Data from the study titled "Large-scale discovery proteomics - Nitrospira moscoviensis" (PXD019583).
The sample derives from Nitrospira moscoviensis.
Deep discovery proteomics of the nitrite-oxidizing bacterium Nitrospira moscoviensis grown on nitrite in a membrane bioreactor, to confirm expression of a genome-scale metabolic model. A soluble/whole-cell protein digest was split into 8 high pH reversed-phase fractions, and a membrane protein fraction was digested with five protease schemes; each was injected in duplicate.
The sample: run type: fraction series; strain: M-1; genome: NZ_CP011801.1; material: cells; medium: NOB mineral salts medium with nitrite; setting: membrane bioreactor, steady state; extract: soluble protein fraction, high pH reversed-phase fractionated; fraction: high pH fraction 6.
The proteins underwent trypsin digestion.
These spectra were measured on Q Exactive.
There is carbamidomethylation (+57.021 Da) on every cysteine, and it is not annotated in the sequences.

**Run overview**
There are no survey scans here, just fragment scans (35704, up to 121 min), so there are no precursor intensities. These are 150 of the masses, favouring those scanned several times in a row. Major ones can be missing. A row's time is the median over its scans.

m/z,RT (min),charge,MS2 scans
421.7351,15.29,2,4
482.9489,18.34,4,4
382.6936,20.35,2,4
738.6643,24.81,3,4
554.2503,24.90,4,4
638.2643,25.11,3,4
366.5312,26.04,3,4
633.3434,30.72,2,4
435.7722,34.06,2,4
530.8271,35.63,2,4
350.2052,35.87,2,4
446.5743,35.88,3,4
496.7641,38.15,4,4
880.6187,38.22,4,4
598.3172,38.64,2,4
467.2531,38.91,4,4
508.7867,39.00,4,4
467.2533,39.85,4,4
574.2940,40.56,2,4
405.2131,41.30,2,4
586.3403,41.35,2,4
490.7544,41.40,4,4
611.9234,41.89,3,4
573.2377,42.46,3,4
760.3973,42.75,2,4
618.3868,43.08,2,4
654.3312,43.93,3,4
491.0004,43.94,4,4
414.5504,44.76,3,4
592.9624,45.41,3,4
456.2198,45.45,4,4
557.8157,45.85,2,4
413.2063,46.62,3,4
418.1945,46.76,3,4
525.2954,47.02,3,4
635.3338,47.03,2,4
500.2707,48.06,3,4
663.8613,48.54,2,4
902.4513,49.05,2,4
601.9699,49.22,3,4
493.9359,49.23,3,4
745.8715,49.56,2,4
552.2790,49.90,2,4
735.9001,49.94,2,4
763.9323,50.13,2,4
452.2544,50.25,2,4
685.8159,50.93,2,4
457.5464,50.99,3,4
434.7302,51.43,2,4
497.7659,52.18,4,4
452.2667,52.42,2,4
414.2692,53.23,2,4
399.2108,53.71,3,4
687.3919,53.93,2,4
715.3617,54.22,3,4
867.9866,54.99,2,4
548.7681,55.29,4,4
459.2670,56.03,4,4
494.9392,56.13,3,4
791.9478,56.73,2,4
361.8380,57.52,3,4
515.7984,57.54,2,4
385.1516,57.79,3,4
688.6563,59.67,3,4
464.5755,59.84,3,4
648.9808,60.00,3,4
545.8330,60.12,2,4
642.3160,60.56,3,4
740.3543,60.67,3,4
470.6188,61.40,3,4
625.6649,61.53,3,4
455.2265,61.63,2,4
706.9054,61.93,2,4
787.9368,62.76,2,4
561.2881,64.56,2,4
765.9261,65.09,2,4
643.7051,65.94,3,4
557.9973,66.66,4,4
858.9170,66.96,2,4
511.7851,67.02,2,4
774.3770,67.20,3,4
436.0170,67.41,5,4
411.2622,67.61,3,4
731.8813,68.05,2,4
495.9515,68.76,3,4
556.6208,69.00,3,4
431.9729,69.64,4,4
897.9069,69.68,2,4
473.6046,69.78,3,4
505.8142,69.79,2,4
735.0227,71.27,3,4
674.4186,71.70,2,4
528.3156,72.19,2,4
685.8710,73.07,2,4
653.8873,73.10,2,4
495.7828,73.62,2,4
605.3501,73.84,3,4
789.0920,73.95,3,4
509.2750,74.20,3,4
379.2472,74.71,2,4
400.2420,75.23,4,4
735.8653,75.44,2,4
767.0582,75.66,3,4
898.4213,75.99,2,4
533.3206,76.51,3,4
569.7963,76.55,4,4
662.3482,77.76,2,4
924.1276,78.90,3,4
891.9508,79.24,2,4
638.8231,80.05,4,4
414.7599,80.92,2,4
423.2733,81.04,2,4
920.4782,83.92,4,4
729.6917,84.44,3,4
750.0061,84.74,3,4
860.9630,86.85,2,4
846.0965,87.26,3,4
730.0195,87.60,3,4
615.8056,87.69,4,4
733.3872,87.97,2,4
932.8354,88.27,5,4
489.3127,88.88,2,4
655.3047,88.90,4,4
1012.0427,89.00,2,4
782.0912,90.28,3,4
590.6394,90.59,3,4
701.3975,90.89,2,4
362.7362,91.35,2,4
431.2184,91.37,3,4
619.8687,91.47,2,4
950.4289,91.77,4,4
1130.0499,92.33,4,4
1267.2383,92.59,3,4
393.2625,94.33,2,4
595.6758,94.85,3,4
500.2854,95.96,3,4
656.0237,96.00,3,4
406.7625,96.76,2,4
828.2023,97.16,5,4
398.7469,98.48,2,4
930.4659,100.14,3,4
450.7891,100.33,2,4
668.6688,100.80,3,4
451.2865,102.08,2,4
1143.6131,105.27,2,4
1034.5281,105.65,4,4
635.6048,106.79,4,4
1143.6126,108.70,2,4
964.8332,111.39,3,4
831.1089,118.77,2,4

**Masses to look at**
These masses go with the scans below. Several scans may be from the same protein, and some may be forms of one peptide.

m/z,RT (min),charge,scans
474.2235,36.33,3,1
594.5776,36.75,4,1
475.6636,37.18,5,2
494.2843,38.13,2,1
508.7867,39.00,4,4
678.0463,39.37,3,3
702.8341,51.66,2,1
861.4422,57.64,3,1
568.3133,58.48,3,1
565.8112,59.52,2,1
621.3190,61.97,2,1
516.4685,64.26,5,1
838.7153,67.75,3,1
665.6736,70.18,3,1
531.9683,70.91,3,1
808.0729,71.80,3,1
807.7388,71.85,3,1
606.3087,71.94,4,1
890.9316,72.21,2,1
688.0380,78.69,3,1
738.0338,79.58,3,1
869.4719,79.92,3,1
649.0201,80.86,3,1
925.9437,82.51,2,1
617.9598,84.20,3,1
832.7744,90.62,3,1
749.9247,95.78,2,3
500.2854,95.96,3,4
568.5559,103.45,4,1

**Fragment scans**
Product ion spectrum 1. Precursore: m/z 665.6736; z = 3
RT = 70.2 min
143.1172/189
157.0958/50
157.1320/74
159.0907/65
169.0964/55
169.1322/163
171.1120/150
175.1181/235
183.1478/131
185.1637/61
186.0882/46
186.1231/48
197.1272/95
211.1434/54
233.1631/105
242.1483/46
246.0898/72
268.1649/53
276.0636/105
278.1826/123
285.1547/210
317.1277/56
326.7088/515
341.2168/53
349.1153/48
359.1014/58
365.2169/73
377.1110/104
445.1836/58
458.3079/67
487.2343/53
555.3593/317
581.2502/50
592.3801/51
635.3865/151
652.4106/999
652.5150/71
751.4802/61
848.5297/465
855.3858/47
Assignment: GLNMAQGVCDTPVPPAVIR (prob. 99%)
Fragment ions:
m/z 652.4106: y6
m/z 326.7088: y6++
m/z 848.5297: y8
m/z 555.3593: y5
m/z 175.1181: y1
m/z 285.1547: b3
m/z 143.1172: a2
m/z 169.1322: internal PV-CO
m/z 635.3865: y6-NH3
m/z 171.1120: b2
m/z 278.1826: y5++
m/z 276.0636: internal CD
m/z 377.1110: internal CDT
m/z 197.1272: internal PV
m/z 365.2169: internal VPPA
m/z 246.0898: internal NM
m/z 458.3079: y4
m/z 751.4802: y7
m/z 445.1836: internal NMAQ
m/z 359.1014: internal CDT-H2O
m/z 317.1277: internal NMA
m/z 169.0964: internal PA
m/z 487.2343: b5
m/z 268.1649: internal PAV
m/z 157.0958: internal GV
m/z 186.0882: internal QG

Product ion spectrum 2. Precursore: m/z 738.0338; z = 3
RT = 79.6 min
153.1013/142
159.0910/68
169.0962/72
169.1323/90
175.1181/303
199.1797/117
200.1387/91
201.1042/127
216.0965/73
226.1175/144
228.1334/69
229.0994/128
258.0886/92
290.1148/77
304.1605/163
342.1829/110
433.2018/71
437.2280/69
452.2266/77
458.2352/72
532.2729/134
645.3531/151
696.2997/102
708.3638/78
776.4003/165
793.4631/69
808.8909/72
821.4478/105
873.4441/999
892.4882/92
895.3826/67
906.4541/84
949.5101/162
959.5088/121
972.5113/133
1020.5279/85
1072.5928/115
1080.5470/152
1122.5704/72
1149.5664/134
Assignment: LLTEHGGIAGMCVPMLVEER (prob. 99%)
Fragment ions:
m/z 873.4441: y7
m/z 175.1181: y1
m/z 776.4003: y6
m/z 304.1605: y2
m/z 949.5101: b10
m/z 1080.5470: b11
m/z 645.3531: y5
m/z 532.2729: y4
m/z 972.5113: y8
m/z 229.0994: internal PM
m/z 201.1042: internal PM-CO
m/z 199.1797: a2
m/z 342.1829: internal PML
m/z 821.4478: b8
m/z 892.4882: b9
m/z 708.3638: b7
m/z 433.2018: y3
m/z 228.1334: internal GGI
m/z 437.2280: y7++

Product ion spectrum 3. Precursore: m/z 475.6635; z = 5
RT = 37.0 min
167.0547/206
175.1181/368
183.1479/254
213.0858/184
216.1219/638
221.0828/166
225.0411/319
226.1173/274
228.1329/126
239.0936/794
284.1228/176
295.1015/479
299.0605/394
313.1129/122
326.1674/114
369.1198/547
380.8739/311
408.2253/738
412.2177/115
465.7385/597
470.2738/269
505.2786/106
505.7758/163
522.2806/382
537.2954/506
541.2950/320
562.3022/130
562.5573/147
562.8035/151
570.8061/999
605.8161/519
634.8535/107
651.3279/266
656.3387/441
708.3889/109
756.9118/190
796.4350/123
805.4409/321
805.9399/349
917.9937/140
Assignment: KPDAKPQPPFKPIDALNRGER (prob. 99%)
Fragment ions:
m/z 570.8061: y10++
m/z 408.2253: y7++
m/z 465.7385: y8++
m/z 537.2954: y14+++
m/z 522.2806: y9++
m/z 175.1181: y1
m/z 805.9399: y14++ M+1
m/z 805.4409: y14++
m/z 380.8739: y10+++
m/z 226.1173: internal PQ
m/z 470.2738: internal PPFK
m/z 756.9118: y13++
m/z 213.0858: internal PD
m/z 284.1228: internal PDA
m/z 917.9937: y16++
m/z 228.1329: internal LN
m/z 796.4350: y14-H2O++
m/z 412.2177: b4
m/z 326.1674: internal PID
m/z 708.3889: y12++
m/z 634.8535: y11++

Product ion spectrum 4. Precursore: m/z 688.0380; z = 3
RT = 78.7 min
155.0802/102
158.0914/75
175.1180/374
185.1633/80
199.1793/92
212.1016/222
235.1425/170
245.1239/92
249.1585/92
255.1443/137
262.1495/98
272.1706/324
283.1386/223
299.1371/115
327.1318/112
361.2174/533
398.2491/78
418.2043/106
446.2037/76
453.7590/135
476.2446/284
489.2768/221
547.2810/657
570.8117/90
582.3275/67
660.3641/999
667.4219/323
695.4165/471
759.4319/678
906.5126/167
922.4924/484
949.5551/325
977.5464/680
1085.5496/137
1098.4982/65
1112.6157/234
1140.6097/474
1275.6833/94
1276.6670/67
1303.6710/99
Assignment: AGLRPSIPGGAYYVLADVSR (prob. 99%)
Fragment ions:
m/z 660.3641: y6
m/z 977.5464: b11
m/z 759.4319: y7
m/z 547.2810: y5
m/z 361.2174: y3
m/z 922.4924: y8
m/z 1140.6097: b12
m/z 695.4165: b7
m/z 175.1180: y1
m/z 949.5551: a11
m/z 667.4219: a7
m/z 476.2446: y4
m/z 1112.6157: a12
m/z 283.1386: internal PGGA
m/z 212.1016: internal PGG
m/z 489.2768: b11++
m/z 906.5126: b10
m/z 1085.5496: y9
m/z 453.7590: b10++
m/z 299.1371: internal YY-CO
m/z 327.1318: internal YY
m/z 155.0802: internal PG
m/z 1303.6710: b13
m/z 262.1495: y2
m/z 1275.6833: a13
m/z 245.1239: y2-NH3
m/z 570.8117: b12++
m/z 398.2491: b4
m/z 446.2037: internal PGGAY
m/z 158.0914: y1-NH3
m/z 582.3275: b6

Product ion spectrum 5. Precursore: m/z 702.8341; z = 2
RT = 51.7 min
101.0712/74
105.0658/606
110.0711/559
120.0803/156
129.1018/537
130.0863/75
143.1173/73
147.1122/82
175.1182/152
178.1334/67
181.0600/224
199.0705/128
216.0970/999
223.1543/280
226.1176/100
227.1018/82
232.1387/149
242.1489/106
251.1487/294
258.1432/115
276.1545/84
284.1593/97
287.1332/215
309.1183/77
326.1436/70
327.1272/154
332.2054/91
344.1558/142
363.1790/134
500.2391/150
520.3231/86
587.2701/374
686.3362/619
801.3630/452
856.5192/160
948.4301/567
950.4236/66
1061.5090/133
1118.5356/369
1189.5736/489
Assignment: SQAGLFDVSHMGR (prob. 99%)
Fragment ions:
m/z 216.0970: b2
m/z 686.3362: y6
m/z 948.4301: y8
m/z 110.0711: Imm-H
m/z 1189.5736: y11
m/z 801.3630: y7
m/z 587.2701: y5
m/z 1118.5356: y10
m/z 287.1332: b3
m/z 120.0803: Imm-F
m/z 327.1272: b4-NH3
m/z 175.1182: y1
m/z 500.2391: y4
m/z 232.1387: y2
m/z 344.1558: b4
m/z 363.1790: y3
m/z 1061.5090: y9
m/z 199.0705: b2-NH3
m/z 242.1489: internal AGL
m/z 101.0712: Imm-Q
m/z 326.1436: b4-H2O

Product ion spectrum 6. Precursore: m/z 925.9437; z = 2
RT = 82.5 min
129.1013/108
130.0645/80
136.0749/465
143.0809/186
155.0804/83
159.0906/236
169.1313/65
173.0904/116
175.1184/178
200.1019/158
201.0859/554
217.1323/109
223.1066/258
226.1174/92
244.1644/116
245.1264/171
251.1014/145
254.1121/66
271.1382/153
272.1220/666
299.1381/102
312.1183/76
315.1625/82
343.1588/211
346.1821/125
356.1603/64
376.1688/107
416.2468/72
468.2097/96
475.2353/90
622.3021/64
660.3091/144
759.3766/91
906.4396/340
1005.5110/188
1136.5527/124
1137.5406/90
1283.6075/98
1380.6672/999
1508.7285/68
Assignment: AEAAQPFMVFVNAENGR (prob. 99%)
Fragment ions:
m/z 1380.6672: y12
m/z 272.1220: b3
m/z 201.0859: b2
m/z 906.4396: y8
m/z 343.1588: b4
m/z 1005.5110: y9
m/z 143.0809: internal AA
m/z 175.1184: y1
m/z 245.1264: internal PF
m/z 200.1019: internal AQ
m/z 271.1382: internal AAQ
m/z 660.3091: y6
m/z 346.1821: y3
m/z 1136.5527: y10
m/z 173.0904: a2
m/z 217.1323: internal PF-CO
m/z 376.1688: internal PFM
m/z 1283.6075: y11
m/z 226.1174: internal QP
m/z 759.3766: y7
m/z 475.2353: y4
m/z 315.1625: a4
m/z 1508.7285: y13
m/z 254.1121: b3-H2O
m/z 622.3021: internal PFMVF

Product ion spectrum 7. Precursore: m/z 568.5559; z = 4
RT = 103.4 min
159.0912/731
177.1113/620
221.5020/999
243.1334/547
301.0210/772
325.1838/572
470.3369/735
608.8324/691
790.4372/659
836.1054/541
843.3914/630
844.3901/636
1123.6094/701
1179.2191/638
Assignment: VDDRDIEVLLELAKDLESAK (prob. 40%)
Fragment ions:
m/z 608.8324: y11++
m/z 790.4372: y7
m/z 844.3901: b7 M+1
m/z 843.3914: b7

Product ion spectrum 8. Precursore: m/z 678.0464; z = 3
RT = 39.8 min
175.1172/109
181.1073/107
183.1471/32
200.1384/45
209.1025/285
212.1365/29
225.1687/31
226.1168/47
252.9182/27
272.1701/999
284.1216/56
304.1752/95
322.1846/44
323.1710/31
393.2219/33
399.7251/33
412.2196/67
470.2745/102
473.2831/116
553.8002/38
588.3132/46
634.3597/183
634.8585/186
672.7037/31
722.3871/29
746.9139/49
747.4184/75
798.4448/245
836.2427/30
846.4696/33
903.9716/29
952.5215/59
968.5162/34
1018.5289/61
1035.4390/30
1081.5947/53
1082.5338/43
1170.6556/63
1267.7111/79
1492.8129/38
Against scan 3, this peptide measures about 342.16 Da lighter. The peaks in common include scan 3's b4 and y1. Moved by the same mass, divided by the ion's charge: that scan's y10++ to 399.7251 (y7++ here), y14++ to 634.3597 (y11++ here), y16++ to 746.9139 (y13++ here).
Assignment: KPDAKPQPPFKPIDALNR (prob. 99%)
Fragment ions:
m/z 798.4448: y7
m/z 634.8585: y11++ M+1
m/z 634.3597: y11++
m/z 473.2831: y4
m/z 175.1172: y1
m/z 470.2745: internal PPFK
m/z 1267.7111: y11
m/z 747.4184: b7-H2O
m/z 412.2196: b4
m/z 1170.6556: y10
m/z 952.5215: y17++
m/z 284.1216: internal PDA
m/z 746.9139: y13++
m/z 588.3132: y5
m/z 553.8002: b10++
m/z 1492.8129: y13
m/z 846.4696: y15++
m/z 399.7251: y7++
m/z 323.1710: b3-H2O

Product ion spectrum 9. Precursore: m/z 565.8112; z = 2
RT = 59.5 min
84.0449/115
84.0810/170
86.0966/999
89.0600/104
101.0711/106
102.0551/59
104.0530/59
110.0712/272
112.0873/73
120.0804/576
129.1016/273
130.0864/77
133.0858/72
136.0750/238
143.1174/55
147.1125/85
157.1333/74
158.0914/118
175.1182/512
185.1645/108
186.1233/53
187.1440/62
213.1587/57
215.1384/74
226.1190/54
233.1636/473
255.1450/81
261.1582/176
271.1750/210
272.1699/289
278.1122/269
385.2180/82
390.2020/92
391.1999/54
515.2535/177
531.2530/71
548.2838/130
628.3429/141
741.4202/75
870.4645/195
Assignment: FIEILGGEPR (prob. 99%)
Fragment ions:
m/z 86.0966: Imm-L/I
m/z 120.0804: Imm-F
m/z 175.1182: y1
m/z 233.1636: a2
m/z 272.1699: y2
m/z 870.4645: y8
m/z 515.2535: y5
m/z 261.1582: b2
m/z 628.3429: y6
m/z 158.0914: y1-NH3
m/z 84.0449: Imm-E-H2O
m/z 390.2020: b3
m/z 255.1450: y2-NH3
m/z 741.4202: y7
m/z 112.0873: Imm-R-NH3
m/z 102.0551: Imm-E

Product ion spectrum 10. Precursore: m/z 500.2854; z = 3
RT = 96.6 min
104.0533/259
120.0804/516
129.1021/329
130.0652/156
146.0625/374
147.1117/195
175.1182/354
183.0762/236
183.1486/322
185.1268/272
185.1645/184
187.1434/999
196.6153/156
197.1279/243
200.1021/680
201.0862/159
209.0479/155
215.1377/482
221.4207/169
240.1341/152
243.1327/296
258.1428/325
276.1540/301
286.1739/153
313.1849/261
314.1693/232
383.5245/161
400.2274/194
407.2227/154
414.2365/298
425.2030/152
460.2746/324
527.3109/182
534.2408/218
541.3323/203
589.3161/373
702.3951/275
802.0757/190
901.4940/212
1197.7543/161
Assignment: TLAQLAAQLEAIEK (prob. 99%)
Fragment ions:
m/z 187.1434: a2
m/z 200.1021: internal AQ
m/z 215.1377: b2
m/z 589.3161: y5
m/z 129.1021: y1-H2O
m/z 258.1428: y2-H2O
m/z 460.2746: y4
m/z 276.1540: y2
m/z 414.2365: b4
m/z 243.1327: internal LE
m/z 702.3951: y6
m/z 185.1268: internal LA
m/z 313.1849: internal LAQ
m/z 197.1279: b2-H2O
m/z 183.0762: internal EA-H2O
m/z 314.1693: internal LEA
m/z 901.4940: y8
m/z 147.1117: y1
m/z 527.3109: b5
m/z 201.0862: internal EA
m/z 130.0652: y2-NH3++
m/z 407.2227: y7-NH3++
m/z 286.1739: b3

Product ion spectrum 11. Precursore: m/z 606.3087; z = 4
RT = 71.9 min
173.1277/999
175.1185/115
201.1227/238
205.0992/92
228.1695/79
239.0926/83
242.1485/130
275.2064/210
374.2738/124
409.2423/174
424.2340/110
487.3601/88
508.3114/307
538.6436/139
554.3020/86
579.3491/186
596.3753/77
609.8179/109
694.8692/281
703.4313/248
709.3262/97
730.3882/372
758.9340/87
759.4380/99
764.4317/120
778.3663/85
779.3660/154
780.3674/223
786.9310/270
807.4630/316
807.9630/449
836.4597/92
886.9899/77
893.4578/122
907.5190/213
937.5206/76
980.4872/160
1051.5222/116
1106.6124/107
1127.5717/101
Assignment: MTGEETTVLAGLLEEHRPQPGR isolated at M+1 (prob. 90%)
Fragment ions:
m/z 730.3882: y13++
m/z 694.8692: y12++
m/z 786.9310: y14++
m/z 242.1485: internal LAG
m/z 175.1185: y1
m/z 424.2340: y7++
m/z 609.8179: y10++
m/z 205.0992: a2
m/z 836.4597: y15++
m/z 554.3020: y5
m/z 886.9899: y16++

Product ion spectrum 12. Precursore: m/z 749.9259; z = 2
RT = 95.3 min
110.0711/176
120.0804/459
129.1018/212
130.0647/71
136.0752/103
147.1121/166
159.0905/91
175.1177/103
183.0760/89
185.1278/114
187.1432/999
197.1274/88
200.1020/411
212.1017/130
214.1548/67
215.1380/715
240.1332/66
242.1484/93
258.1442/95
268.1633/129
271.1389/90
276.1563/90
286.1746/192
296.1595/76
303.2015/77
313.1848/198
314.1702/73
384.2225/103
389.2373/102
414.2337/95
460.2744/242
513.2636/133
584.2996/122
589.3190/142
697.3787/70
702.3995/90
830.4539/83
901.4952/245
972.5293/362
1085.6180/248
Same neutral mass as scan 10, in a different charge state. Recurring here: scan 10's b3, b4, y1, y2, y4, y5, y6 and y8.
Assignment: TLAQLAAQLEAIEK (prob. 99%)
Fragment ions:
m/z 187.1432: a2
m/z 215.1380: b2
m/z 200.1020: internal AQ
m/z 972.5293: y9
m/z 1085.6180: y10
m/z 901.4952: y8
m/z 460.2744: y4
m/z 129.1018: y1-H2O
m/z 313.1848: internal LAQ
m/z 286.1746: b3
m/z 147.1121: y1
m/z 589.3190: y5
m/z 268.1633: b3-H2O
m/z 185.1278: internal LA
m/z 384.2225: internal AQLA
m/z 389.2373: y3
m/z 258.1442: y2-H2O
m/z 414.2337: b4
m/z 242.1484: internal QL
m/z 702.3995: y6
m/z 276.1563: y2
m/z 271.1389: internal AAQ
m/z 197.1274: b2-H2O
m/z 830.4539: y7
m/z 296.1595: internal LEA-H2O
m/z 314.1702: internal LEA
m/z 214.1548: internal QL-CO

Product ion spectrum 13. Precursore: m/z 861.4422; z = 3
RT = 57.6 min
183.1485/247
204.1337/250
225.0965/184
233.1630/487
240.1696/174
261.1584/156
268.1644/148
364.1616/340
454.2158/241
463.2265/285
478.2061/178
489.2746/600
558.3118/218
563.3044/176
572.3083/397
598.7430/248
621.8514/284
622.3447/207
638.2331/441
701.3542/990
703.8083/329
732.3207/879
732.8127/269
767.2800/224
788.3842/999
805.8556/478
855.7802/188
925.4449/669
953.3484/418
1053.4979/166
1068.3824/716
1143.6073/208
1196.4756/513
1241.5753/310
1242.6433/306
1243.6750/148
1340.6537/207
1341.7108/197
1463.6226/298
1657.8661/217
Assignment: not identified

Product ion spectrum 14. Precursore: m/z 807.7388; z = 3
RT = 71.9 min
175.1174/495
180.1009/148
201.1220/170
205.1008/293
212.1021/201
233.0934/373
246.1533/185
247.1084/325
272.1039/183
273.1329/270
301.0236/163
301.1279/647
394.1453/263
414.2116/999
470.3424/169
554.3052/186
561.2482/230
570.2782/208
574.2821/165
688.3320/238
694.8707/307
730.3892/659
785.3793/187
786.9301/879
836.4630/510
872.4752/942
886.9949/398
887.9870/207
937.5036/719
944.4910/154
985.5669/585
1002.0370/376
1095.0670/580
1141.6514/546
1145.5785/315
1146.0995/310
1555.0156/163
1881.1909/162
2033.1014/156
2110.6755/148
Assignment: MTGEETTVLAGLLEEHRPQPGR (prob. 99%)
Fragment ions:
m/z 786.9301: y14++
m/z 937.5036: y17++
m/z 730.3892: y13++
m/z 1095.0670: y20++
m/z 836.4630: y15++
m/z 175.1174: y1
m/z 886.9949: y16++
m/z 1002.0370: y18++
m/z 233.0934: b2
m/z 1145.5785: y21++
m/z 694.8707: y12++
m/z 205.1008: a2
m/z 554.3052: y5
m/z 272.1039: b3-H2O
m/z 201.1220: internal TV

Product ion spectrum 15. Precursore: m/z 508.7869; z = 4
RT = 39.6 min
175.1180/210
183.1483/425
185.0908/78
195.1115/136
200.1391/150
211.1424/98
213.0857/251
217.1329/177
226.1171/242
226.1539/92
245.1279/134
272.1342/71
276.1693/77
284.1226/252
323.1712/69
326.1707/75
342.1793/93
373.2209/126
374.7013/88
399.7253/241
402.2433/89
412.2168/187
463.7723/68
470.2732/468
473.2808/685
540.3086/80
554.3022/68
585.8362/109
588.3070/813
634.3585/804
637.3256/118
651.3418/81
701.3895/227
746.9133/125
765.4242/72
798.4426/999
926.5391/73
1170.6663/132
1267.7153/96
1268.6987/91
The same neutral mass as scan 8, at another charge and at about the same time. The peaks in common include that scan's y4, y5, y7, y7++, y10, y11, y11++ and y13++.
Assignment: KPDAKPQPPFKPIDALNR (prob. 99%)
Fragment ions:
m/z 798.4426: y7
m/z 588.3070: y5
m/z 634.3585: y11++
m/z 473.2808: y4
m/z 470.2732: internal PPFK
m/z 183.1483: internal PI-CO
m/z 284.1226: internal PDA
m/z 213.0857: internal PD
m/z 226.1171: internal PQ
m/z 399.7253: y7++
m/z 701.3895: y6
m/z 175.1180: y1
m/z 412.2168: b4
m/z 217.1329: internal PF-CO
m/z 200.1391: internal AK
m/z 195.1115: internal PP
m/z 245.1279: internal PF
m/z 1170.6663: y10
m/z 373.2209: internal PFK
m/z 746.9133: y13++
m/z 637.3256: internal PDAKPQ
m/z 585.8362: y10++
m/z 211.1424: internal PI
m/z 1267.7153: y11
m/z 342.1793: internal PPF
m/z 226.1539: b2
m/z 402.2433: y3
m/z 374.7013: b7-NH3++
m/z 540.3086: b5
m/z 185.0908: internal PD-CO
m/z 276.1693: internal FK
m/z 326.1707: internal PID
m/z 926.5391: y8
m/z 765.4242: b7
m/z 272.1342: y2-NH3
m/z 323.1712: b3-H2O
m/z 463.7723: y8++

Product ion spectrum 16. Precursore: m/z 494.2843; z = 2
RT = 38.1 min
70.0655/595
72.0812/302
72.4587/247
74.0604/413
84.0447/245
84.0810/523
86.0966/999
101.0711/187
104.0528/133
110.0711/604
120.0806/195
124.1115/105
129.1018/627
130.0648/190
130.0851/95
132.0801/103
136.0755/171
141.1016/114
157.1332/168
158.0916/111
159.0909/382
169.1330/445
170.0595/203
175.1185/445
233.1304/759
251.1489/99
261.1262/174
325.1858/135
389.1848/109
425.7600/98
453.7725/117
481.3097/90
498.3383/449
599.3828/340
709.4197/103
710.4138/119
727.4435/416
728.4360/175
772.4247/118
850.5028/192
Assignment: M(+15.99)LQTPLIR (prob. 99%)
Fragment ions:
m/z 86.0966: Imm-L/I
m/z 233.1304: a2
m/z 70.0655: Imm-P
m/z 498.3383: y4
m/z 175.1185: y1
m/z 727.4435: y6
m/z 74.0604: Imm-T
m/z 599.3828: y5
m/z 84.0447: Imm-Q-NH3
m/z 101.0711: Imm-Q
m/z 261.1262: b2
m/z 325.1858: b3-CH4SO
m/z 104.0528: Imm-M
m/z 710.4138: y6-NH3
m/z 158.0916: y1-NH3
m/z 389.1848: b3
m/z 481.3097: y4-NH3

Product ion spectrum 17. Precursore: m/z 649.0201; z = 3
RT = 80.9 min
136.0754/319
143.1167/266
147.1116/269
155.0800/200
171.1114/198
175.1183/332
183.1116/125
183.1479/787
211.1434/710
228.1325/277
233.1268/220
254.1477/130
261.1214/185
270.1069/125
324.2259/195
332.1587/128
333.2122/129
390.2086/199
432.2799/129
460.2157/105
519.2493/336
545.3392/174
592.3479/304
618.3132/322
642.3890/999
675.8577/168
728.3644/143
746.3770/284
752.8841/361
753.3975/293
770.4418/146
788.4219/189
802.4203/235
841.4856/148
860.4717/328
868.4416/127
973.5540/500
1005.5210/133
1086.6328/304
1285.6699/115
Assignment: GIGLGYVPSPYAQPGTVLR (prob. 90%)
Fragment ions:
m/z 642.3890: y6
m/z 175.1183: y1
m/z 136.0754: Imm-Y
m/z 228.1325: b3
m/z 143.1167: a2
m/z 171.1114: b2
m/z 545.3392: y5
m/z 841.4856: y8
m/z 770.4418: y7
m/z 332.1587: internal PYA
m/z 1285.6699: y12
m/z 460.2157: internal PYAQ
Probable second peptide in the scan: LPLLEDAIVSVK (2+), giving y1 147.1116, b2 211.1434, b3 324.2259, y3 333.2122, y4 432.2799, y8 860.4717, y9 973.5540, y10 1086.6328

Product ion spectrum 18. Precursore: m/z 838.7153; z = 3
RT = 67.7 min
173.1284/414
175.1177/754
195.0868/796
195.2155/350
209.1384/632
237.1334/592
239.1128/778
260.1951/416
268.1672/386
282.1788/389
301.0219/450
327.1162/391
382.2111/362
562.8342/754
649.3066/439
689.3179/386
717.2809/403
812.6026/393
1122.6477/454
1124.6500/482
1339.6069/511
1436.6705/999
Assignment: none found

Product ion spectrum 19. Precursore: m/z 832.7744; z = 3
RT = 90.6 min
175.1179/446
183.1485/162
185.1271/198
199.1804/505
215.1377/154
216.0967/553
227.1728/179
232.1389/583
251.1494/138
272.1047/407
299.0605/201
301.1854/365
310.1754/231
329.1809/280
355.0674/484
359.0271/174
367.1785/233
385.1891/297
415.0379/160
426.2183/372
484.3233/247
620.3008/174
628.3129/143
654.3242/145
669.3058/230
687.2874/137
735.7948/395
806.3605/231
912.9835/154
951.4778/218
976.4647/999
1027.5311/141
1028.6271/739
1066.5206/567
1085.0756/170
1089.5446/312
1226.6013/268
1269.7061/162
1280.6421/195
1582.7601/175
Assignment: SAGLLTELKNELHIGLGETTADGR isolated at M+1 (prob. 90%)
Fragment ions:
m/z 976.4647: y10
m/z 232.1389: y2
m/z 216.0967: b3
m/z 175.1179: y1
m/z 301.1854: a4
m/z 1089.5446: y11
m/z 329.1809: b4
m/z 1226.6013: y12
m/z 806.3605: y8
m/z 1582.7601: y15
m/z 620.3008: y6
m/z 1269.7061: b12
m/z 1027.5311: y19++

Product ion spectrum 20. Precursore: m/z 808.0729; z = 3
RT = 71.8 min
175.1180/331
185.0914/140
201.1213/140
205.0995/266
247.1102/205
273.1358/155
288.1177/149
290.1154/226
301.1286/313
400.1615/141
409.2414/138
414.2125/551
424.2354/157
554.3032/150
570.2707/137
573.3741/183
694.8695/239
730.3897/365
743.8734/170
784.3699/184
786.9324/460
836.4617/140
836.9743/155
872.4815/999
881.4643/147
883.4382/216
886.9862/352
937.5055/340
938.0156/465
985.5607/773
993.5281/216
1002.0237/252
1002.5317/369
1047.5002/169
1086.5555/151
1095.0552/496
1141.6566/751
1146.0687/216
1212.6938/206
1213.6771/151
Assignment: MTGEETTVLAGLLEEHRPQPGR isolated at M+1 (prob. 99%)
Fragment ions:
m/z 1095.0552: y20++
m/z 938.0156: y17++ M+1
m/z 786.9324: y14++
m/z 1002.5317: y18++ M+1
m/z 730.3897: y13++
m/z 886.9862: y16++
m/z 937.5055: y17++
m/z 175.1180: y1
m/z 205.0995: a2
m/z 1002.0237: y18++
m/z 694.8695: y12++
m/z 290.1154: b3
m/z 993.5281: y18-NH3++
m/z 424.2354: y7++
m/z 1086.5555: b20-H2O++
m/z 554.3032: y5
m/z 288.1177: internal TGE
m/z 836.4617: y15++

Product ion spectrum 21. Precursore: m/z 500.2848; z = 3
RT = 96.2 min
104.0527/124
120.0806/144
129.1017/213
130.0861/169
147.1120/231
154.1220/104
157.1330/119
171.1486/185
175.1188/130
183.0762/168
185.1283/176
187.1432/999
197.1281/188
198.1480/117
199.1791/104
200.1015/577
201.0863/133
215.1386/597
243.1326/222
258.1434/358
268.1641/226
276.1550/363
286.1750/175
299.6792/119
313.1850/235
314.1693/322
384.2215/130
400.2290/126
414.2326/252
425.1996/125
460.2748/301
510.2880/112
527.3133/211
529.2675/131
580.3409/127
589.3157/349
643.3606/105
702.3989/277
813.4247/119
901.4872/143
The same precursor as scan 10 and at about the same time. Shared peaks include that scan's b4, b5, y1, y2, y4, y5, y6 and y8.
Assignment: TLAQLAAQLEAIEK (prob. 99%)
Fragment ions:
m/z 187.1432: a2
m/z 215.1386: b2
m/z 200.1015: internal AQ
m/z 276.1550: y2
m/z 258.1434: y2-H2O
m/z 589.3157: y5
m/z 314.1693: internal LEA
m/z 460.2748: y4
m/z 702.3989: y6
m/z 414.2326: b4
m/z 313.1850: internal LAQ
m/z 147.1120: y1
m/z 268.1641: b3-H2O
m/z 243.1326: internal LE
m/z 129.1017: y1-H2O
m/z 527.3133: b5
m/z 197.1281: b2-H2O
m/z 185.1283: internal LA
m/z 286.1750: b3
m/z 130.0861: y1-NH3
m/z 183.0762: internal EA-H2O
m/z 901.4872: y8
m/z 201.0863: internal EA
m/z 384.2215: internal AQLA
m/z 580.3409: b6-H2O
m/z 157.1330: internal LA-CO
m/z 813.4247: y7-NH3
m/z 510.2880: b5-NH3

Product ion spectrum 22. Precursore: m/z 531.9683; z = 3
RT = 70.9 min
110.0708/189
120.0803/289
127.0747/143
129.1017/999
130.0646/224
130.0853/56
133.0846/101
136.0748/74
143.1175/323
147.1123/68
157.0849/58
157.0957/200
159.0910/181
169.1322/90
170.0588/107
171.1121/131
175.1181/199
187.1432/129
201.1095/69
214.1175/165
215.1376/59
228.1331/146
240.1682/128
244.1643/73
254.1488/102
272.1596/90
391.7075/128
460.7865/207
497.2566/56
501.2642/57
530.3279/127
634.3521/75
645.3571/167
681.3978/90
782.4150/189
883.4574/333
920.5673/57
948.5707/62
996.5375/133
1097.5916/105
Assignment: GVGLGLTITHDIIER (prob. 99%)
Fragment ions:
m/z 129.1017: a2
m/z 883.4574: y7
m/z 143.1175: internal GL-CO
m/z 157.0957: b2
m/z 175.1181: y1
m/z 110.0708: Imm-H
m/z 782.4150: y6
m/z 645.3571: y5
m/z 214.1175: b3
m/z 228.1331: internal GLG
m/z 996.5375: y8
m/z 171.1121: internal GL
m/z 187.1432: internal LT-CO
m/z 391.7075: y6++
m/z 530.3279: y4
m/z 1097.5916: y9
m/z 254.1488: internal GLT-H2O
m/z 272.1596: internal GLT
m/z 634.3521: y11++
m/z 215.1376: internal LT

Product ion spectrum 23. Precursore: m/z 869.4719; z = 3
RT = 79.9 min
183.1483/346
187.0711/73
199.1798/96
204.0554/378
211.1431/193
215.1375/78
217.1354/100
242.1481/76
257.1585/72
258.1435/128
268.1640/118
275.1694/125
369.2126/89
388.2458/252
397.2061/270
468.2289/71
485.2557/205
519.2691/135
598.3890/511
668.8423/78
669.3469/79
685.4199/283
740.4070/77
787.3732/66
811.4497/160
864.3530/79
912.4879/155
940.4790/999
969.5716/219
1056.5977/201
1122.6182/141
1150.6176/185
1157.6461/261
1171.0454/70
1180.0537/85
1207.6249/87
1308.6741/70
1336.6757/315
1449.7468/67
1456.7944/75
Assignment: ILDRNQAEPIGEITSGNLSPLLQK (prob. 99%)
Fragment ions:
m/z 940.4790: b8
m/z 598.3890: y5
m/z 183.1483: internal PI-CO
m/z 1336.6757: b12
m/z 685.4199: y6
m/z 397.2061: internal EPIG
m/z 1157.6461: y11
m/z 969.5716: y9
m/z 1056.5977: y10
m/z 211.1431: internal PI
m/z 1150.6176: b10
m/z 912.4879: a8
m/z 1122.6182: a10
m/z 519.2691: b9++
m/z 258.1435: y2-NH3
m/z 275.1694: y2
m/z 268.1640: internal PIG
m/z 199.1798: a2
m/z 1207.6249: b11
m/z 669.3469: b12++ M+1
m/z 215.1375: internal IT
m/z 668.8423: b12++
m/z 740.4070: b6
m/z 242.1481: internal LQ
m/z 1456.7944: y14
m/z 187.0711: internal GE
m/z 257.1585: y2-H2O
m/z 1308.6741: a12

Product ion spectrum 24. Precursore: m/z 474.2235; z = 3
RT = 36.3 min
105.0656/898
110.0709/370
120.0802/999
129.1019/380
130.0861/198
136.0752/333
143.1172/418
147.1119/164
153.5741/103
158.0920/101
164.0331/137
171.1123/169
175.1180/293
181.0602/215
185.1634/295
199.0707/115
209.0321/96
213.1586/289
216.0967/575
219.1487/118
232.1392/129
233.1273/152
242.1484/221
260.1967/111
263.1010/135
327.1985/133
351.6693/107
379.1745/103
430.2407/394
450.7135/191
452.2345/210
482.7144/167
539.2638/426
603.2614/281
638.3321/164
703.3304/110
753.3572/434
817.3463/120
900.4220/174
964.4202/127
Against scan 5, this peptide measures about 16.00 Da heavier. Recurring here: scan 5's b2, y1 and y2. Moved by the same mass: scan 5's y3 to 379.1745, y5 to 603.2614, y7 to 817.3463, y8 to 964.4202.
Assignment: SQAGLFDVSHM(+15.99)GR (prob. 99%)
Fragment ions:
m/z 120.0802: Imm-F
m/z 216.0967: b2
m/z 753.3572: y7-CH4SO
m/z 539.2638: y9++
m/z 110.0709: Imm-H
m/z 175.1180: y1
m/z 603.2614: y5
m/z 242.1484: internal AGL
m/z 452.2345: y4-CH4SO
m/z 900.4220: y8-CH4SO
m/z 482.7144: y8++
m/z 638.3321: y6-CH4SO
m/z 232.1392: y2
m/z 964.4202: y8
m/z 817.3463: y7
m/z 199.0707: b2-NH3
m/z 351.6693: y6++
m/z 379.1745: y3
m/z 158.0920: y1-NH3

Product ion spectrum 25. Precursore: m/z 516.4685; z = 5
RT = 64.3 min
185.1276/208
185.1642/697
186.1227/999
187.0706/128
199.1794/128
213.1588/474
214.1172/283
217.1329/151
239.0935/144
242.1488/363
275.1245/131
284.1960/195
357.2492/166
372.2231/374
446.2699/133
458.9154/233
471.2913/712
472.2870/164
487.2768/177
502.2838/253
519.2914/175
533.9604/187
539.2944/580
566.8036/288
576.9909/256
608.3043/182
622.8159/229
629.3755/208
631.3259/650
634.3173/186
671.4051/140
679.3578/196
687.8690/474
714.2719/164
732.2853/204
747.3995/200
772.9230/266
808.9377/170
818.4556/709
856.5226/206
Assignment: MTGEETTVLAGLLEEHRPQPGRR isolated at M+1 (prob. 90%)
Fragment ions:
m/z 631.3259: y10++
m/z 539.2944: y14+++
m/z 687.8690: y11++
m/z 242.1488: internal LAG
m/z 566.8036: y9++
m/z 772.9230: y13++
m/z 576.9909: y15+++
m/z 502.2838: y8++
m/z 458.9154: y11+++
m/z 622.8159: y10-NH3++
m/z 732.2853: b7-H2O
m/z 679.3578: y11-NH3++
m/z 284.1960: internal VLA

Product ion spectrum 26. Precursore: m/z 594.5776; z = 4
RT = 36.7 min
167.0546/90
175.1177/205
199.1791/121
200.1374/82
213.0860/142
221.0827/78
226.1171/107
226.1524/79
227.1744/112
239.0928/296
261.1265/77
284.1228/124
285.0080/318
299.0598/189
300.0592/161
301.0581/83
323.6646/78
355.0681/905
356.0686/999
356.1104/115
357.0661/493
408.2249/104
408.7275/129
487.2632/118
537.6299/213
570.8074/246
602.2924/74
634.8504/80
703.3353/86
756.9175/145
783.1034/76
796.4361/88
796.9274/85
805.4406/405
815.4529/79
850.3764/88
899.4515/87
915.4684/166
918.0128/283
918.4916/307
Assignment: KPDAKPQPPFKPIDALNRGER isolated at M+1 (prob. 85%)
Fragment ions:
m/z 805.4406: y14++
m/z 918.0128: y16++
m/z 570.8074: y10++
m/z 175.1177: y1
m/z 756.9175: y13++
m/z 408.7275: y7++ M+1
m/z 284.1228: internal PDA
m/z 408.2249: y7++
m/z 796.4361: y14-H2O++
m/z 796.9274: y14-NH3++
m/z 634.8504: y11++
m/z 815.4529: y7
m/z 226.1524: b2

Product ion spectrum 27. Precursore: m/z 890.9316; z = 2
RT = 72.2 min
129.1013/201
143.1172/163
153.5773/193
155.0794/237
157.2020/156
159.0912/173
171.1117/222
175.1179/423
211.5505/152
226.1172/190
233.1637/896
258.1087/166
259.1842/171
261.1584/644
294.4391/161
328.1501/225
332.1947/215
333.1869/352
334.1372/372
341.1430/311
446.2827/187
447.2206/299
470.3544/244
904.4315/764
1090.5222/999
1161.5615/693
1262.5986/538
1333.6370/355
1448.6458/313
Assignment: LFADATAWNQESLGTR isolated at M+1 (prob. 99%)
Fragment ions:
m/z 1090.5222: y9
m/z 233.1637: a2
m/z 904.4315: y8
m/z 1161.5615: y10
m/z 261.1584: b2
m/z 1262.5986: y11
m/z 175.1179: y1
m/z 334.1372: internal FAD
m/z 1333.6370: y12
m/z 333.1869: y3
m/z 447.2206: b4
m/z 171.1117: internal LG
m/z 332.1947: b3
m/z 159.0912: Imm-W
m/z 258.1087: internal QE
m/z 143.1172: internal LG-CO

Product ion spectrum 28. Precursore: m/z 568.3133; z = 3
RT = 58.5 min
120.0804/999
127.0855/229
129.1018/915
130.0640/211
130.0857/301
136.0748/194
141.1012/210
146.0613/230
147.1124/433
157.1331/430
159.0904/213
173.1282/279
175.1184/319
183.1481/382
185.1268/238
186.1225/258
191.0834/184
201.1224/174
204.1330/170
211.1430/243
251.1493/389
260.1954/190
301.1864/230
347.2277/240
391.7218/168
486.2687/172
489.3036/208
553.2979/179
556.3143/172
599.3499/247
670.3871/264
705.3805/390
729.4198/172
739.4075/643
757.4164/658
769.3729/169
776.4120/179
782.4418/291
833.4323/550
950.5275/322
Assignment: SREILASLGASEAASLK (prob. 99%)
Fragment ions:
m/z 129.1018: y1-H2O
m/z 757.4164: b7
m/z 739.4075: b7-H2O
m/z 833.4323: y9
m/z 147.1124: y1
m/z 705.3805: y7
m/z 130.0857: y1-NH3
m/z 670.3871: b6
m/z 599.3499: b5
m/z 347.2277: y3
m/z 489.3036: y5
m/z 260.1954: y2
m/z 776.4120: y8
m/z 201.1224: y4-NH3++
m/z 729.4198: a7
m/z 486.2687: b4

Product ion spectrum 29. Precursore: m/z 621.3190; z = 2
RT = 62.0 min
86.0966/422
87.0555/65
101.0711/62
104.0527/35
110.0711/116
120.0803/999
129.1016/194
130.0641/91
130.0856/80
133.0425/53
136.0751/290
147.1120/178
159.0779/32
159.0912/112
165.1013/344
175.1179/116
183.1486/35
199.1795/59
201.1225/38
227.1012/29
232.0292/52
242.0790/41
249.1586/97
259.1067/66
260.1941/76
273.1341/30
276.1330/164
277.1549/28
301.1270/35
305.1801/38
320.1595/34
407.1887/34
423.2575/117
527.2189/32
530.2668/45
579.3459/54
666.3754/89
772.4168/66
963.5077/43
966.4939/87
Assignment: FQNWSGVYLK (prob. 99%)
Fragment ions:
m/z 120.0803: Imm-F
m/z 86.0966: Imm-L/I
m/z 136.0751: Imm-Y
m/z 129.1016: y1-H2O
m/z 147.1120: y1
m/z 276.1330: b2
m/z 423.2575: y3
m/z 159.0912: Imm-W
m/z 249.1586: internal YL-CO
m/z 666.3754: y6
m/z 966.4939: y8
m/z 130.0856: y1-NH3
m/z 260.1941: y2
m/z 259.1067: b2-NH3
m/z 87.0555: Imm-N
m/z 101.0711: Imm-Q
m/z 579.3459: y5
m/z 301.1270: internal NW
m/z 320.1595: internal GVY
m/z 407.1887: internal SGVY
m/z 273.1341: internal NW-CO
m/z 277.1549: internal YL

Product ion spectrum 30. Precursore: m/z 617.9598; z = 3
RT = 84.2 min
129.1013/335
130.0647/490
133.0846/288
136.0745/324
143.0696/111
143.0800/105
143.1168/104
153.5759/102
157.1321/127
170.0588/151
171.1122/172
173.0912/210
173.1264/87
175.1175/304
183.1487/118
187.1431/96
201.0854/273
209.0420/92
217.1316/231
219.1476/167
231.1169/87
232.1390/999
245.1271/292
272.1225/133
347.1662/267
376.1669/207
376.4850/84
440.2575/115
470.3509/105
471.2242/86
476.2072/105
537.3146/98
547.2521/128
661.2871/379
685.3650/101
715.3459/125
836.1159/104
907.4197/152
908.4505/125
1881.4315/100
Compared with scan 6, the neutral mass is about 0.98 Da heavier. Shared peaks include that scan's b2, b3 and y1. Shifted by that mass: that scan's y3 to 347.1662, y6 to 661.2871, y8 to 907.4197.
Assignment: AEAAQPFMVFVNAEN(+0.98)GR (prob. 99%)
Fragment ions:
m/z 232.1390: y2
m/z 661.2871: y6
m/z 175.1175: y1
m/z 245.1271: internal PF
m/z 201.0854: b2
m/z 347.1662: y3
m/z 217.1316: internal PF-CO
m/z 173.0912: a2
m/z 376.1669: internal PFM
m/z 907.4197: y8
m/z 272.1225: b3
m/z 547.2521: y5
m/z 715.3459: b7
m/z 143.0800: internal AA
m/z 476.2072: y4
m/z 231.1169: internal MV
m/z 471.2242: b5

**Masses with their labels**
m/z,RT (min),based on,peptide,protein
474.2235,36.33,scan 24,SQAGLFDVSHM(+15.99)GR,gcvT
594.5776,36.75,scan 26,KPDAKPQPPFKPIDALNRGER isolated at M+1,Uncharacterized protein (A0A0K2G984)
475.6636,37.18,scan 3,KPDAKPQPPFKPIDALNRGER,Uncharacterized protein (A0A0K2G984)
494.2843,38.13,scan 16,M(+15.99)LQTPLIR,gcvT
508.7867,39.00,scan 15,KPDAKPQPPFKPIDALNR,Uncharacterized protein (A0A0K2G984)
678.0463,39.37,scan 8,KPDAKPQPPFKPIDALNR,Uncharacterized protein (A0A0K2G984)
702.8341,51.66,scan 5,SQAGLFDVSHMGR,gcvT
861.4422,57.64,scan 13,unassigned,-
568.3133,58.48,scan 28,SREILASLGASEAASLK,gcvT
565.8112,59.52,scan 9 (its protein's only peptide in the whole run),FIEILGGEPR,Protein SirB1 N-terminal domain-containing protein (A0A0K2G7K7) (rests on one peptide)
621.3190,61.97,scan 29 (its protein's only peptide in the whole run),FQNWSGVYLK,Tll0287-like domain-containing protein (A0A0K2GA34) (rests on one peptide)
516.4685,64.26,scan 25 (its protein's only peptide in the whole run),MTGEETTVLAGLLEEHRPQPGRR isolated at M+1,fdsG (rests on one peptide)
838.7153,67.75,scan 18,unassigned,-
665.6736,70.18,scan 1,GLNMAQGVCDTPVPPAVIR,Aminotransferase (A0A0K2GJS5)
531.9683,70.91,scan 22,GVGLGLTITHDIIER,histidine kinase (A0A0K2GFC2)
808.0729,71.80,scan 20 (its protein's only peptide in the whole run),MTGEETTVLAGLLEEHRPQPGR isolated at M+1,fdsG (rests on one peptide)
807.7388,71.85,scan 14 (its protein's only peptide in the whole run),MTGEETTVLAGLLEEHRPQPGR,fdsG (rests on one peptide)
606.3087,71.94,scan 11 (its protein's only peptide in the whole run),MTGEETTVLAGLLEEHRPQPGR isolated at M+1,fdsG (rests on one peptide)
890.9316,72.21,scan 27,LFADATAWNQESLGTR isolated at M+1,histidine kinase (A0A0K2GFC2)
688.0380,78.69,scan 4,AGLRPSIPGGAYYVLADVSR,Aminotransferase (A0A0K2GJS5)
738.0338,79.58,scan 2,LLTEHGGIAGMCVPMLVEER,histidine kinase (A0A0K2GFC2)
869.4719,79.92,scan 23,ILDRNQAEPIGEITSGNLSPLLQK,gcvT
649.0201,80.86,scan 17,GIGLGYVPSPYAQPGTVLR,gcvT
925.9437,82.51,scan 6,AEAAQPFMVFVNAENGR,Ribosome hibernation promoting factor (A0A0K2GAN6)
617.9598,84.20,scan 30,AEAAQPFMVFVNAEN(+0.98)GR,Ribosome hibernation promoting factor (A0A0K2GAN6)
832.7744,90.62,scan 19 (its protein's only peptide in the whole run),SAGLLTELKNELHIGLGETTADGR isolated at M+1,fdsG (rests on one peptide)
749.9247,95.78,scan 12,TLAQLAAQLEAIEK,Uncharacterized protein (A0A0K2G984)
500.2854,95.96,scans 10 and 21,TLAQLAAQLEAIEK,Uncharacterized protein (A0A0K2G984)
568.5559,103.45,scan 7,VDDRDIEVLLELAKDLESAK (only a guess),"Uncharacterized protein (A0A0K2G8Y3), if the peptide is right"

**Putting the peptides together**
- Scans 1 and 4: 2 peptides of Aminotransferase (NITMOv2_4823, A0A0K2GJS5). These scans cover residues 29-47 and 307-326 of its 386 residues.
- Scans 2, 22 and 27: 3 peptides of histidine kinase (NITMOv2_3256, A0A0K2GFC2). These scans cover residues 127-142, 298-317 and 670-684 of its 711 residues.
- Scans 3, 8, 10, 12, 15, 21 and 26: 3 peptides of Uncharacterized protein (NITMOv2_0736, A0A0K2G984). These scans cover residues 263-297 of its 323 residues.
- Scans 5, 16, 17, 23, 24 and 28: 5 peptides of Aminomethyltransferase (gcvT, A0A0K2G6S5). These scans cover residues 1-8, 41-53, 152-168 and 301-343 of its 367 residues.
- Scans 11, 14, 19, 20 and 25: 3 peptides of Formate dehydrogenase, gamma subunit (fdsG, A0A0K2GH83). These scans cover residues 1-23 and 92-115 of its 156 residues.